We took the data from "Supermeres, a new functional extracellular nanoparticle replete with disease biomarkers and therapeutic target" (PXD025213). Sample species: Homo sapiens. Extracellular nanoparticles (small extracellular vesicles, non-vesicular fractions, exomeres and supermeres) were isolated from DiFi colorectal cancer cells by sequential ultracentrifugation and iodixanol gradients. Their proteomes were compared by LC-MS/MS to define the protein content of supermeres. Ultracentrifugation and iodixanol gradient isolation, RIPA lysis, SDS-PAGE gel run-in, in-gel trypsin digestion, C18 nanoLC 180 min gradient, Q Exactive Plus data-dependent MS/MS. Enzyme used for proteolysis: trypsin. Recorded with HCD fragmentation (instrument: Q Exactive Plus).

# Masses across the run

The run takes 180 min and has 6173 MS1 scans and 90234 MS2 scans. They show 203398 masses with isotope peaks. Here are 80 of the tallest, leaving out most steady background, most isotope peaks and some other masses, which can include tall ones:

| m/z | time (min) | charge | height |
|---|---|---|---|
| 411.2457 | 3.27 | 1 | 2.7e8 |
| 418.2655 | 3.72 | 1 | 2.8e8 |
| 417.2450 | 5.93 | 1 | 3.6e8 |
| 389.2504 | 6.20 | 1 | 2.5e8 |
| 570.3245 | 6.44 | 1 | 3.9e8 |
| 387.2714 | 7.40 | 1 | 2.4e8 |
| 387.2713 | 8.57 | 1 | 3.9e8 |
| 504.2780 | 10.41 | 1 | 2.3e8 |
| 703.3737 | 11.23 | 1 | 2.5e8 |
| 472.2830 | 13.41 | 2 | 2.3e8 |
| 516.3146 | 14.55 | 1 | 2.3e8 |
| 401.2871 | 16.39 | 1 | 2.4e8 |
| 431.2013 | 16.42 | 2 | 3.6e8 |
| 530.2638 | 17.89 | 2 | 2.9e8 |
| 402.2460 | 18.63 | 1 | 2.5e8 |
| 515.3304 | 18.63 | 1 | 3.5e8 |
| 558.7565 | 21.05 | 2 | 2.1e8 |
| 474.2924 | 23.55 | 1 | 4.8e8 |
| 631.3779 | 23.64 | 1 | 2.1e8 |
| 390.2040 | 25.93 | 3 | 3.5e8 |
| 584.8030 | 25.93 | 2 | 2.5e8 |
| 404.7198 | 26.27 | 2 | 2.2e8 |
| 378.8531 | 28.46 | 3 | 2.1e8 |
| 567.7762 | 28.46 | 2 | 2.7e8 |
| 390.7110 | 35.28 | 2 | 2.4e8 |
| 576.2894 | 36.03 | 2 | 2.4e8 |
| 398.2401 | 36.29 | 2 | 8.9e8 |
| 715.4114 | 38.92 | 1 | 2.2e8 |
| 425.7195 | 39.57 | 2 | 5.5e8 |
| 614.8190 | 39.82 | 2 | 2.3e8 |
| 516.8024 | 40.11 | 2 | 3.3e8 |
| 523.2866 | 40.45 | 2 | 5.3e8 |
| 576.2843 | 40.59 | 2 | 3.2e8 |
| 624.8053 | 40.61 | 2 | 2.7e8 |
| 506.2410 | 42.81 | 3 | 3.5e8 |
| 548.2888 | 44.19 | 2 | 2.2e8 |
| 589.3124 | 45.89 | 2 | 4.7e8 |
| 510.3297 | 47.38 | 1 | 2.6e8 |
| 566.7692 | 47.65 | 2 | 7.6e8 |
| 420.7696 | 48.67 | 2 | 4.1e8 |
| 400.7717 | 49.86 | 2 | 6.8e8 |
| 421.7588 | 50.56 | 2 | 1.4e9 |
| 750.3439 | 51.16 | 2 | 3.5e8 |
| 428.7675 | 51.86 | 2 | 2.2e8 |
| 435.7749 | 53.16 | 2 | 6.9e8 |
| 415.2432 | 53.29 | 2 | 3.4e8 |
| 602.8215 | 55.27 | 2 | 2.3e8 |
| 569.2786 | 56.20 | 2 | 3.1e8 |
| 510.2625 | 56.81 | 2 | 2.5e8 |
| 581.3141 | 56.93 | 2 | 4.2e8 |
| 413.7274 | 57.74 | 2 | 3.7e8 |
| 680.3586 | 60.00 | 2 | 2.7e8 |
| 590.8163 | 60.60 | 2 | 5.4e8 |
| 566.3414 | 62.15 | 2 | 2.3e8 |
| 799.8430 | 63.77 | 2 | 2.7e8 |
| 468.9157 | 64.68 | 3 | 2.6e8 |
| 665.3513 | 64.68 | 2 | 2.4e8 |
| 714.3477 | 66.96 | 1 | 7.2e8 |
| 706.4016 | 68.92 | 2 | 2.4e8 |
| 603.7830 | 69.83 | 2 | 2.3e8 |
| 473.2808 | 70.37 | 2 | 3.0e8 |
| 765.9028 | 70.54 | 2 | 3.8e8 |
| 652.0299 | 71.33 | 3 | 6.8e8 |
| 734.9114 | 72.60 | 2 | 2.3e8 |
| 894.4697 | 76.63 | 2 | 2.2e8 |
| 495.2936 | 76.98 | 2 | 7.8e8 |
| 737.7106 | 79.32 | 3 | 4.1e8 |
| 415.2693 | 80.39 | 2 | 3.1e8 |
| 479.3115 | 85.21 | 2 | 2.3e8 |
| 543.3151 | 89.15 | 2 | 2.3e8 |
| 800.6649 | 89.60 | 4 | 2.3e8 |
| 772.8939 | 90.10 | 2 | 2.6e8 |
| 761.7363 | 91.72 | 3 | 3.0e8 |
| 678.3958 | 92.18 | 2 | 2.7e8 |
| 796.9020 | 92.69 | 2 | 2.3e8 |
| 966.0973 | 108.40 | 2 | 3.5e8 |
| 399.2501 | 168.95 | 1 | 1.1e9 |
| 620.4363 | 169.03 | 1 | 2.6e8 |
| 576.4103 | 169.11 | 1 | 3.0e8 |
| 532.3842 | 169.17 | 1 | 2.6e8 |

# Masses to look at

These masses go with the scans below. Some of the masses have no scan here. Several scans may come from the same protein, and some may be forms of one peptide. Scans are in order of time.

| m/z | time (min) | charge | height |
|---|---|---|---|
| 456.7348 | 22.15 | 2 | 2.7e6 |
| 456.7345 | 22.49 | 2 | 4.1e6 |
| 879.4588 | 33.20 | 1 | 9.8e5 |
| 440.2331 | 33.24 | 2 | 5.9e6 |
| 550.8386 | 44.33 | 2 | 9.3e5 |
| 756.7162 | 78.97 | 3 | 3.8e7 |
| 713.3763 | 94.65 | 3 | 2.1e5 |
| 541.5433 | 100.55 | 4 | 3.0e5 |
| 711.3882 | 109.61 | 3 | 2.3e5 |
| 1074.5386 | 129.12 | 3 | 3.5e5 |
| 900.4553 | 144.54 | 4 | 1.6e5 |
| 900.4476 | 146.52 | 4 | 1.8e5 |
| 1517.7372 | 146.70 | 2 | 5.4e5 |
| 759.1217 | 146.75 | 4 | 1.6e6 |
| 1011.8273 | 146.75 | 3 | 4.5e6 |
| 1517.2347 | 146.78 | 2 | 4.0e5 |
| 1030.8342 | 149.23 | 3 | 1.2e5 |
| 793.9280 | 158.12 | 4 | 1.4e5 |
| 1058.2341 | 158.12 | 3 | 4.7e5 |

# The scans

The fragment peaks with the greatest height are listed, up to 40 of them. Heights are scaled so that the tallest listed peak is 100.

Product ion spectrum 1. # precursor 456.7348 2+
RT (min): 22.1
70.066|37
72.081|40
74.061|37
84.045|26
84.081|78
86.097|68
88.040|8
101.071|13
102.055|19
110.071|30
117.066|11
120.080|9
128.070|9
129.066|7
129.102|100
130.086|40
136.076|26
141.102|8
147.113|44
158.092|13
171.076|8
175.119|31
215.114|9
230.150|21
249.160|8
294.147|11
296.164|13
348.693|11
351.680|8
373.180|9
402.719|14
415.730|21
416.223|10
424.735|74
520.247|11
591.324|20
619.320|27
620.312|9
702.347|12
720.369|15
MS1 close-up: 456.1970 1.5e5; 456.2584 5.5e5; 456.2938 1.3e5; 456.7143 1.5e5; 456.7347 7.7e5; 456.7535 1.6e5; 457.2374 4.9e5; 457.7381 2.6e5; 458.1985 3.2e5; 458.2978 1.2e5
Annotated peaks:
147.113: y1+
294.147: y2+
348.693: y5++
373.180: b3+
520.247: b4+
619.320: b5+
129.102: y1-H2O+
130.086: y1-NH3+
230.150: y2-CH4SO+
74.061: a1+
591.324: a5+
424.735: parent-CH4SO++
72.081: V immonium
84.081: K-NH3 immonium
88.040: D immonium
120.080: F immonium
Peptide candidates:
#1 TDRFVM(ox)K [0.99]
From: Transferrin receptor protein 1 (TFRC, P02786)

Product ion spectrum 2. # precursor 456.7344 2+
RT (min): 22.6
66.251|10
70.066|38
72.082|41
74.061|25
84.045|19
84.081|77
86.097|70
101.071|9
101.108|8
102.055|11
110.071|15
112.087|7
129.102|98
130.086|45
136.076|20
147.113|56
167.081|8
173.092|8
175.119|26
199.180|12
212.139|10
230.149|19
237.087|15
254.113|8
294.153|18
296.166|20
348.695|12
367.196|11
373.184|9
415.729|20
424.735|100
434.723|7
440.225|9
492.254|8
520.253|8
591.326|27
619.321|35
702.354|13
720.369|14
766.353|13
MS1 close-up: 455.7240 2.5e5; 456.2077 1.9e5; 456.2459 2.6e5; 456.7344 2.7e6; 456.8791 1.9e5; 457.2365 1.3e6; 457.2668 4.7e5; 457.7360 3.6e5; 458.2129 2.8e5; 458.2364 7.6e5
Same precursor as scan 1. Recurring here: scan 1's b3+, b4+, b5+, y1+, y2+ and y5++.
Annotated peaks:
147.113: y1+
294.153: y2+
348.695: y5++
373.184: b3+
520.253: b4+
619.321: b5+
766.353: b6+
129.102: y1-H2O+
130.086: y1-NH3+
230.149: y2-CH4SO+
702.354: b6-CH4SO+
74.061: a1+
492.254: a4+
591.326: a5+
424.735: parent-CH4SO++
72.082: V immonium
84.081: K-NH3 immonium
101.108: K immonium
112.087: R-NH3 immonium
Peptide candidates:
#1 TDRFVM(ox)K [0.99]
From: Transferrin receptor protein 1 (TFRC, P02786)

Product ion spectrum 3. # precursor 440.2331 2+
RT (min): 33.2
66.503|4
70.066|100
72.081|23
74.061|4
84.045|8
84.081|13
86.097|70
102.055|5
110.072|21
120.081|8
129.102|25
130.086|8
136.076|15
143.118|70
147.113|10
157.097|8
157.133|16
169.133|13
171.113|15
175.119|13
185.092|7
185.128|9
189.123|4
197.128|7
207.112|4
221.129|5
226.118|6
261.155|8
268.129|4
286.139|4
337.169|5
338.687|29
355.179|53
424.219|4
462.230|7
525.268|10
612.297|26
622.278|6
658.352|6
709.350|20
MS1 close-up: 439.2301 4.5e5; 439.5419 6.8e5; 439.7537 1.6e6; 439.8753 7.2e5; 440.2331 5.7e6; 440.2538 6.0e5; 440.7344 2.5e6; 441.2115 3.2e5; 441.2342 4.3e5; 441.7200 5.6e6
Annotated peaks:
147.113: y1+
261.155: y2+
424.219: y3+
525.268: y4+
612.297: y5+
709.350: y6+
355.179: y6++
171.113: b2+
129.102: y1-H2O+
130.086: y1-NH3+
143.118: a2+
157.097: int(PS-CO)
185.092: int(PS)
268.129: int(PST-H2O)
286.139: int(PST)
70.066: P immonium
74.061: T immonium
84.081: K-NH3 immonium
86.097: L/I immonium
136.076: Y immonium
Peptide candidates:
#1 GLPSTYNK [0.99]
From: Argininosuccinate lyase (ASL, P04424)

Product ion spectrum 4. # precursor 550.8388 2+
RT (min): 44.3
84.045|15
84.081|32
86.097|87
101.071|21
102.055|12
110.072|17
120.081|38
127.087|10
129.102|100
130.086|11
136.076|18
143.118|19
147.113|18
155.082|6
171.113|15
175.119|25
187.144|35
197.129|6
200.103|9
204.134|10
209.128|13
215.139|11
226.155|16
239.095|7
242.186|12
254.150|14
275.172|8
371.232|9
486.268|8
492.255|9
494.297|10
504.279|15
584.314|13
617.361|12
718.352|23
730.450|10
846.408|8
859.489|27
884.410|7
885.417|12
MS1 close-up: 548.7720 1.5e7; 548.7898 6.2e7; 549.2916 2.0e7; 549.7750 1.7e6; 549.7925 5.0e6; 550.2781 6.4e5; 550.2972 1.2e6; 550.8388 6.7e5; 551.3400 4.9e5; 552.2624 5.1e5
Annotated peaks:
147.113: y1+
204.134: y2+
275.172: y3+
504.279: y6+
617.361: y7+
730.450: y8+
859.489: y9+
494.297: y10++
242.186: b2+
371.232: b3+
129.102: y1-H2O+
130.086: y1-NH3+
486.268: y6-H2O+
84.045: E-H2O immonium
84.081: K-NH3 immonium
86.097: L/I immonium
102.055: E immonium
Peptide candidates:
#1 LKELIGATAGK [0.99]
From: Argininosuccinate lyase (ASL, P04424)

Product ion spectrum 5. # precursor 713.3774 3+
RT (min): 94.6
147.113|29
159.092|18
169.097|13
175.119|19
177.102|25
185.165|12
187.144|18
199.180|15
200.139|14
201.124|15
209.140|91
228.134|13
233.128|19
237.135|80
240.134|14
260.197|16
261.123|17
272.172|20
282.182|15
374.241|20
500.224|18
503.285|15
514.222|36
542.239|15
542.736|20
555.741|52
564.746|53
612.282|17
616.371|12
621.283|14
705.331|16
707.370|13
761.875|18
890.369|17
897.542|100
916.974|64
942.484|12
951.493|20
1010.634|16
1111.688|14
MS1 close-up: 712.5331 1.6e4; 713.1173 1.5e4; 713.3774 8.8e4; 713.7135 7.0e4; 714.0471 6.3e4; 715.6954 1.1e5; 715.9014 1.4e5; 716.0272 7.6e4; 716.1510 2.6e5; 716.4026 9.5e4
Annotated peaks:
147.113: y1+
260.197: y2+
374.241: y3+
503.285: y4+
616.371: y5+
897.542: y8+
1010.634: y9+
951.493: y17++
237.135: b2+
890.369: b8+
514.222: b9++
564.746: b10++
621.283: b11++
705.331: b13++
761.875: b14++
942.484: y17-H2O++
555.741: b10-H2O++
612.282: b11-H2O++
209.140: a2+
707.370: parent-H2O+++
169.097: int(PA)
200.139: int(NL-CO)
228.134: int(NL)
282.182: int(LPA)
159.092: W immonium
Peptide candidates:
#1 HVFW(diox)GSGSHTLPALLENLK [0.80]
From: Transferrin receptor protein 1 (TFRC, P02786), if the peptide is right

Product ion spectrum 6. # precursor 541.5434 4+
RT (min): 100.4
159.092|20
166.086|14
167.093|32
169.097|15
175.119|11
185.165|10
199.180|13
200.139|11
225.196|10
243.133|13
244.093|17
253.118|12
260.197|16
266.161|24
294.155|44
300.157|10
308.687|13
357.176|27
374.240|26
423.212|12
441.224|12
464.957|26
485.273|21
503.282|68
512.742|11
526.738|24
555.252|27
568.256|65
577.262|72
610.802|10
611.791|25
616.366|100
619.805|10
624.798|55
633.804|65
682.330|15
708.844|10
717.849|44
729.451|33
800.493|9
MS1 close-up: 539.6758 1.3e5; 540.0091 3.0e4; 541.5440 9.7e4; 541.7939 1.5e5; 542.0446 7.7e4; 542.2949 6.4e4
Annotated peaks:
260.197: y2+
374.240: y3+
503.282: y4+
616.366: y5+
308.687: y5++
729.451: y6+
800.493: y7+
294.155: b2+
441.224: b3+
526.738: b9++
577.262: b10++
633.804: b11++
682.330: b12++
717.849: b13++
485.273: y4-H2O+
423.212: b3-H2O+
568.256: b10-H2O++
624.798: b11-H2O++
708.844: b13-H2O++
167.093: a1+
266.161: a2+
169.097: int(PA)
243.133: int(LE)
244.093: int(EN)
357.176: int(LEN)
159.092: W immonium
Peptide candidates:
#1 H(cam)VFWGSGSHTLPALLENLK [0.60]
#2 (cam)-HVFWGSGSHTLPALLENLK [0.15]
From: Transferrin receptor protein 1 (TFRC, P02786), if the peptide is right

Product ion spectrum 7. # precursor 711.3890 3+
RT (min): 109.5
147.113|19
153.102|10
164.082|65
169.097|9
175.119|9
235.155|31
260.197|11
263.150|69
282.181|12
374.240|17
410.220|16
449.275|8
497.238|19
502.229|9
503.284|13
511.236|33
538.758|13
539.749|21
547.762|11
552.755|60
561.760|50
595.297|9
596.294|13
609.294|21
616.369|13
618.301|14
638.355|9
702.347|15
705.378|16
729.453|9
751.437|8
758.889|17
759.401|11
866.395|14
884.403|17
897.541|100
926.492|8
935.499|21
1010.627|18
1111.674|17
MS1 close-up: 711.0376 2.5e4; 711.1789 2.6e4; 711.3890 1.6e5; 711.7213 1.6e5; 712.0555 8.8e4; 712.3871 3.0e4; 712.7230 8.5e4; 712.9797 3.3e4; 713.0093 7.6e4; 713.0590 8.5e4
Annotated peaks:
147.113: y1+
260.197: y2+
374.240: y3+
503.284: y4+
616.369: y5+
729.453: y6+
897.541: y8+
449.275: y8++
1010.627: y9+
1111.674: y10+
935.499: y17++
164.082: b1+
263.150: b2+
410.220: b3+
596.294: b4+
884.403: b8+
511.236: b9++
561.760: b10++
618.301: b11++
702.347: b13++
758.889: b14++
926.492: y17-H2O++
866.395: b8-H2O+
502.229: b9-H2O++
552.755: b10-H2O++
609.294: b11-H2O++
235.155: a2+
705.378: parent-H2O+++
169.097: int(PA)
282.181: int(LPA)
638.355: int(PALLEN)
Peptide candidates:
#1 (+26)-HVFWGSGSHTLPALLENLK [0.85]
From: Transferrin receptor protein 1 (TFRC, P02786)

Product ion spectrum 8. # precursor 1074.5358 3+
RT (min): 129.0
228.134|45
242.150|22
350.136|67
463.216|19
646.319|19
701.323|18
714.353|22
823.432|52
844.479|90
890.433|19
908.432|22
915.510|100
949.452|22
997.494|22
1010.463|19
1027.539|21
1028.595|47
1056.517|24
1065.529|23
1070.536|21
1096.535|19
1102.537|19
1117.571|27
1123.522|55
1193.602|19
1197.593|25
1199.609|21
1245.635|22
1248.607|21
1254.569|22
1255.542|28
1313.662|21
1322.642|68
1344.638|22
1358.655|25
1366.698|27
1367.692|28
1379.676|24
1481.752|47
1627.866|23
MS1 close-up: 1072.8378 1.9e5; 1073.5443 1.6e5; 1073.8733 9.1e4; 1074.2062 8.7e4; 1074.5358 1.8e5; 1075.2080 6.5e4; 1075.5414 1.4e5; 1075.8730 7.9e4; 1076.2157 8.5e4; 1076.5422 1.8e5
Annotated peaks:
844.479: y8+
915.510: y9+
1028.595: y10+
350.136: b3+
1123.522: b9+
1254.569: b10+
701.323: b11++
242.150: int(LAG)
Peptide candidates:
#1 YADREDM(ox)IIMFVDSYDVILAGSPTELLK at M+1 [0.90]
From: Multifunctional procollagen lysine hydroxylase and glycosyltransferase LH3 (PLOD3, O60568)

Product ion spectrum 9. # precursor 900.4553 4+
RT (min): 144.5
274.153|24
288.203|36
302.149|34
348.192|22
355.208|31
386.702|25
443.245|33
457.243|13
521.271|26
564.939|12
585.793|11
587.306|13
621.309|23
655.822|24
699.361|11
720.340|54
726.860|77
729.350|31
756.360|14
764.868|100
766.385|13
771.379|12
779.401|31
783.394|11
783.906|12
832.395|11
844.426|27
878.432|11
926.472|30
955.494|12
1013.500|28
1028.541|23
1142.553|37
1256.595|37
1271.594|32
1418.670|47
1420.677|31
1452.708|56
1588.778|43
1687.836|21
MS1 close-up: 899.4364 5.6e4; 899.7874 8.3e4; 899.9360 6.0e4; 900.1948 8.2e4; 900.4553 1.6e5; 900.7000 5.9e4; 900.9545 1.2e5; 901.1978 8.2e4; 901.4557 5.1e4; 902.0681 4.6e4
Annotated peaks:
355.208: y3+
699.361: y6+
926.472: y8+
1142.553: y10+
1271.594: y11+
1418.670: y12+
766.385: y13++
1588.778: y14+
1687.836: y15+
844.426: y15++
348.192: int(AYL)
Peptide candidates:
#1 FQSSAVM(ox)ALQEAREAYLVGLFEDTNLC(cam)AIHAK [0.90]
From: Histone H3-7 (H3-7, Q5TEC6)

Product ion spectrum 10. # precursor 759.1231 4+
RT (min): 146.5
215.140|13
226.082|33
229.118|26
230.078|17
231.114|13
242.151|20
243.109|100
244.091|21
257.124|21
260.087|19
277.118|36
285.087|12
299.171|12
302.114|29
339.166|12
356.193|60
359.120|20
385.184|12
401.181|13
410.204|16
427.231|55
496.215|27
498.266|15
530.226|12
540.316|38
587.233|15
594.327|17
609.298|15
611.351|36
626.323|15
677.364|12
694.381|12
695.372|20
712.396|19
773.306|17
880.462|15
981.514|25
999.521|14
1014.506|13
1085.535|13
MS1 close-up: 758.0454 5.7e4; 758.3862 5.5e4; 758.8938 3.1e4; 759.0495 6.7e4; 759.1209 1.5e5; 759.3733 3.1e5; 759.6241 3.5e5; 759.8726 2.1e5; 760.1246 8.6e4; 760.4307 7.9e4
Annotated peaks:
243.109: b2+
356.193: b3+
427.231: b4+
540.316: b5+
611.351: b6+
712.396: b7+
999.521: b9+
277.118: y2-H2O+
226.082: b2-NH3+
339.166: b3-NH3+
410.204: b4-NH3+
594.327: b6-NH3+
695.372: b7-NH3+
880.462: b8-H2O+
981.514: b9-H2O+
215.140: int(TI)
229.118: int(DI)
230.078: int(DN)
242.151: int(QL)
244.091: int(NE)
257.124: int(QGA)
260.087: int(SGD)
299.171: int(IQG)
302.114: int(WD)
359.120: int(DNE)
401.181: int(DVW)
530.226: int(WDID)
Peptide candidates:
#1 NQLALATWTIQGAANALSGDVWDIDNEF [0.90]
From: Transferrin receptor protein 1 (TFRC, P02786)

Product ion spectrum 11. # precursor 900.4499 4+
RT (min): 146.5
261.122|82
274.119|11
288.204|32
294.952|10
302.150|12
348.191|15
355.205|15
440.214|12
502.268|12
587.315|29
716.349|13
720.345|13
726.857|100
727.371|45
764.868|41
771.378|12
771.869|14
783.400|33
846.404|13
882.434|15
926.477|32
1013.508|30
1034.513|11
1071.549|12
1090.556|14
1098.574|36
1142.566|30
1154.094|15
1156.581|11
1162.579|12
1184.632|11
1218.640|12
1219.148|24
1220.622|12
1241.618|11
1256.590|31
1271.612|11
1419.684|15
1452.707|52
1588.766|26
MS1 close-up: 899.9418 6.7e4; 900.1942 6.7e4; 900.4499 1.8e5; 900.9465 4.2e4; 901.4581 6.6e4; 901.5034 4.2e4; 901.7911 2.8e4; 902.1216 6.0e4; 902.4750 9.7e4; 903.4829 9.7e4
The same precursor as scan 9, but 2 min later. The peaks in common include scan 9's y3+, y8+, y10+, y11+ and y14+.
Annotated peaks:
355.205: y3+
926.477: y8+
1142.566: y10+
1271.612: y11+
1588.766: y14+
1034.513: b19++
Peptide candidates:
#1 FQSSAVM(ox)ALQEAREAYLVGLFEDTNLC(cam)AIHAK [0.60]
From: Histone H3-7 (H3-7, Q5TEC6), if the peptide is right

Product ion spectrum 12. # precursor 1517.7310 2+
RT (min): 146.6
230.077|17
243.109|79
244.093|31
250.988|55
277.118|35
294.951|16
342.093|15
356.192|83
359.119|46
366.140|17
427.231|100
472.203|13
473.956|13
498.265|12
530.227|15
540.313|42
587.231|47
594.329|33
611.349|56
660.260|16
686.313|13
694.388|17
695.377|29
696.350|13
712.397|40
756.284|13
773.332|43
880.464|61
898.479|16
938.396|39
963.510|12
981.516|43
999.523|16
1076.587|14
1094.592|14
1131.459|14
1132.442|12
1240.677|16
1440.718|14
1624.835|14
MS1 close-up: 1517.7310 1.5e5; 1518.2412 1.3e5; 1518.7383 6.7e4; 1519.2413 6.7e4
Annotated peaks:
938.396: y7+
243.109: b2+
356.192: b3+
427.231: b4+
540.313: b5+
611.349: b6+
712.397: b7+
898.479: b8+
999.523: b9+
1240.677: b11+
1624.835: b16+
277.118: y2-H2O+
594.329: b6-NH3+
694.388: b7-H2O+
695.377: b7-NH3+
880.464: b8-H2O+
981.516: b9-H2O+
1094.592: b10-H2O+
230.077: int(DN)
244.093: int(NE)
359.119: int(DNE)
472.203: int(IDNE)
530.227: int(WDID)
Peptide candidates:
#1 NQLALATWTIQGAANALSGDVWDIDNEF at M+1 [0.75]
#2 NQLALATWTIQGAAN(deam)ALSGDVWDIDNEF [0.10]
From: Transferrin receptor protein 1 (TFRC, P02786)

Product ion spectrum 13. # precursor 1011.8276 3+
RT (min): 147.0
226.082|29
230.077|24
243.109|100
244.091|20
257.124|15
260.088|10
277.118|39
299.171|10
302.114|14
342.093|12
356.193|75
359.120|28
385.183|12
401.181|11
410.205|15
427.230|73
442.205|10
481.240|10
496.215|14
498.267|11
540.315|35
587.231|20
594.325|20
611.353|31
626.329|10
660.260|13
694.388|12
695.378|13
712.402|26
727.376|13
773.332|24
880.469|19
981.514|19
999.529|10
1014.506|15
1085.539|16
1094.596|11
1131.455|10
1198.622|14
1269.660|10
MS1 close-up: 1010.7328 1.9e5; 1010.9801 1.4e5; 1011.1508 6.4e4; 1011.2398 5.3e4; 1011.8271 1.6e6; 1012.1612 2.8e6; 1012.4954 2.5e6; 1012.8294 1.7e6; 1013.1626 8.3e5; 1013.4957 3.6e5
Same neutral mass as scan 10, at another charge and at about the same time. Recurring here: that scan's b2+, b3+, b4+, b5+, b6+, b7+ and b9+.
Annotated peaks:
243.109: b2+
356.193: b3+
427.230: b4+
540.315: b5+
611.353: b6+
712.402: b7+
999.529: b9+
277.118: y2-H2O+
226.082: b2-NH3+
410.205: b4-NH3+
594.325: b6-NH3+
694.388: b7-H2O+
695.378: b7-NH3+
880.469: b8-H2O+
981.514: b9-H2O+
1094.596: b10-H2O+
230.077: int(DN)
244.091: int(NE)
257.124: int(QGA)
260.088: int(SGD)
299.171: int(IQG)
302.114: int(WD)
359.120: int(DNE)
401.181: int(DVW)
Peptide candidates:
#1 NQLALATWTIQGAANALSGDVWDIDNEF [0.90]
From: Transferrin receptor protein 1 (TFRC, P02786)

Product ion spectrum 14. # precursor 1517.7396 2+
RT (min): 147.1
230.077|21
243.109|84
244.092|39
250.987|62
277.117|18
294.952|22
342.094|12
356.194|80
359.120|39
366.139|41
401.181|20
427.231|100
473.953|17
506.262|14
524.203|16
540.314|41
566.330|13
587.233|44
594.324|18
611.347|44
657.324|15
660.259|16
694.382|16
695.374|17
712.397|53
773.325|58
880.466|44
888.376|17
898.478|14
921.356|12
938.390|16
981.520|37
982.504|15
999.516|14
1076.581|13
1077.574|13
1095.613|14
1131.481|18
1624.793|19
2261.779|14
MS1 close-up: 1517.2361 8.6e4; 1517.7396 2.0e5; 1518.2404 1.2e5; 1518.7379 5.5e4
Annotated peaks:
524.203: y4+
938.390: y7+
243.109: b2+
356.194: b3+
427.231: b4+
540.314: b5+
611.347: b6+
712.397: b7+
898.478: b8+
999.516: b9+
277.117: y2-H2O+
921.356: y7-NH3+
594.324: b6-NH3+
694.382: b7-H2O+
695.374: b7-NH3+
880.466: b8-H2O+
981.520: b9-H2O+
982.504: b9-NH3+
230.077: int(DN)
244.092: int(NE)
359.120: int(DNE)
401.181: int(DVW)
Peptide candidates:
#1 NQLALATWTIQGAANALSGDVWDIDNEF at M+1 [0.65]
#2 NQLALATWTIQGAAN(deam)ALSGDVWDIDNEF [0.20]
From: Transferrin receptor protein 1 (TFRC, P02786)

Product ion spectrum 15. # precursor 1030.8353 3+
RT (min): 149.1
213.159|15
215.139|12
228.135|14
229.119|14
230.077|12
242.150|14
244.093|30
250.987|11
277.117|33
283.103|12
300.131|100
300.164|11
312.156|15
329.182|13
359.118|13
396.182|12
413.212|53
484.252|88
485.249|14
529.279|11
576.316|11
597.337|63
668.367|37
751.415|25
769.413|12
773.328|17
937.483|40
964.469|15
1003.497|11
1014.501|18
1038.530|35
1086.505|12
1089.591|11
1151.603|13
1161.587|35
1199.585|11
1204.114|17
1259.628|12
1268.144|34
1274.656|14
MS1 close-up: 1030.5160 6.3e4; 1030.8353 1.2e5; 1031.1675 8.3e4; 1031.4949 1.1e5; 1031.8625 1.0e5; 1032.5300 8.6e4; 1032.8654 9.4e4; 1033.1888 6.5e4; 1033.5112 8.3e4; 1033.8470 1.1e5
Annotated peaks:
300.131: b2+
413.212: b3+
484.252: b4+
597.337: b5+
668.367: b6+
769.413: b7+
277.117: y2-H2O+
283.103: b2-NH3+
396.182: b3-NH3+
751.415: b7-H2O+
937.483: b8-H2O+
1038.530: b9-H2O+
1151.603: b10-H2O+
215.139: int(TI)
229.119: int(DI)
230.077: int(DN)
242.150: int(QL)
244.093: int(NE)
329.182: int(ALSG)
359.118: int(DNE)
529.279: int(WTIQ)
Peptide candidates:
#1 (cam)-NQLALATWTIQGAANALSGDVWDIDNEF [0.40]
From: Transferrin receptor protein 1 (TFRC, P02786), if the peptide is right

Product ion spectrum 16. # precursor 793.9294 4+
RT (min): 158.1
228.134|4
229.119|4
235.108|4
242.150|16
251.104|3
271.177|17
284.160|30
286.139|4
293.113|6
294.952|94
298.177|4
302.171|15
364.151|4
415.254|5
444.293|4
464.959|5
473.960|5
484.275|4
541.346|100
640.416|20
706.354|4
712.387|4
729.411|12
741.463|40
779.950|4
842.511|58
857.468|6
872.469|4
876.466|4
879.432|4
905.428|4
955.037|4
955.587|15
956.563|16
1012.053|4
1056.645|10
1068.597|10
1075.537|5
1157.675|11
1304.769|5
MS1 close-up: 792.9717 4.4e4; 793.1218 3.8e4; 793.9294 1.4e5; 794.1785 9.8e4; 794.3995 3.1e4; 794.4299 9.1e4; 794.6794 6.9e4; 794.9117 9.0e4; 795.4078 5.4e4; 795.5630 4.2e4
Annotated peaks:
444.293: y4+
541.346: y5+
271.177: y5++
640.416: y6+
741.463: y7+
842.511: y8+
955.587: y9+
1056.645: y10+
1157.675: y11+
1304.769: y12+
302.171: b3+
415.254: b4+
729.411: b7+
857.468: b9+
284.160: b3-H2O+
484.275: b5-H2O+
712.387: b7-NH3+
228.134: int(NL)
229.119: int(EV)
235.108: int(AY)
242.150: int(LAG)
251.104: int(YS)
293.113: int(YE)
298.177: int(TVP)
364.151: int(AYE)
Peptide candidates:
#1 STLLSNLAGVYSEVAAYEFTTLTTVPGVIR [0.90]
From: Developmentally-regulated GTP-binding protein 1 (DRG1, Q9Y295)

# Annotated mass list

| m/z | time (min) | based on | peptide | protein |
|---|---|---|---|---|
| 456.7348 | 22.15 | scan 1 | TDRFVM(ox)K | TFRC |
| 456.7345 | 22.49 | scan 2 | TDRFVM(ox)K | TFRC |
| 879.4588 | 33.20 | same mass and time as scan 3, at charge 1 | GLPSTYNK | ASL |
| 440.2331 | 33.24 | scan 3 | GLPSTYNK | ASL |
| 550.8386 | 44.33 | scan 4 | LKELIGATAGK | ASL |
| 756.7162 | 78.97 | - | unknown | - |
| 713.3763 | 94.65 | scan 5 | HVFW(diox)GSGSHTLPALLENLK (uncertain) | TFRC, if the peptide is right |
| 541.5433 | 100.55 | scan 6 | H(cam)VFWGSGSHTLPALLENLK (uncertain) | TFRC, if the peptide is right |
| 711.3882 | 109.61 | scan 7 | (+26)-HVFWGSGSHTLPALLENLK | TFRC |
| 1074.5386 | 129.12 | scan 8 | YADREDM(ox)IIMFVDSYDVILAGSPTELLK at M+1 | PLOD3 |
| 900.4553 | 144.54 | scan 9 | FQSSAVM(ox)ALQEAREAYLVGLFEDTNLC(cam)AIHAK | H3-7 |
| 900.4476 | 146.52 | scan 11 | FQSSAVM(ox)ALQEAREAYLVGLFEDTNLC(cam)AIHAK (uncertain) | H3-7, if the peptide is right |
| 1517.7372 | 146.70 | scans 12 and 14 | NQLALATWTIQGAANALSGDVWDIDNEF at M+1 (uncertain) | TFRC |
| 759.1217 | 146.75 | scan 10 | NQLALATWTIQGAANALSGDVWDIDNEF | TFRC |
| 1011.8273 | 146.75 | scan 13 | NQLALATWTIQGAANALSGDVWDIDNEF | TFRC |
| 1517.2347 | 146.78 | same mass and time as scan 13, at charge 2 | NQLALATWTIQGAANALSGDVWDIDNEF | TFRC |
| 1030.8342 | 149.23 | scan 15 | (cam)-NQLALATWTIQGAANALSGDVWDIDNEF (only a guess) | TFRC, if the peptide is right |
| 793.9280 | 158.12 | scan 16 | STLLSNLAGVYSEVAAYEFTTLTTVPGVIR | DRG1 |
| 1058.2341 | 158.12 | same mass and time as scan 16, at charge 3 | STLLSNLAGVYSEVAAYEFTTLTTVPGVIR | DRG1 |

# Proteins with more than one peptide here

- Scans 1, 2, 7, 10, 12, 13 and 14: 3 peptides of Transferrin receptor protein 1 (TFRC, P02786). These scans cover residues 666-672, 699-717 and 733-760 of its 760 residues. Scans 5, 6 and 15 may belong here too.
- Scans 3 and 4: 2 peptides of Argininosuccinate lyase (ASL, P04424). These scans cover residues 96-106 and 316-323 of its 464 residues.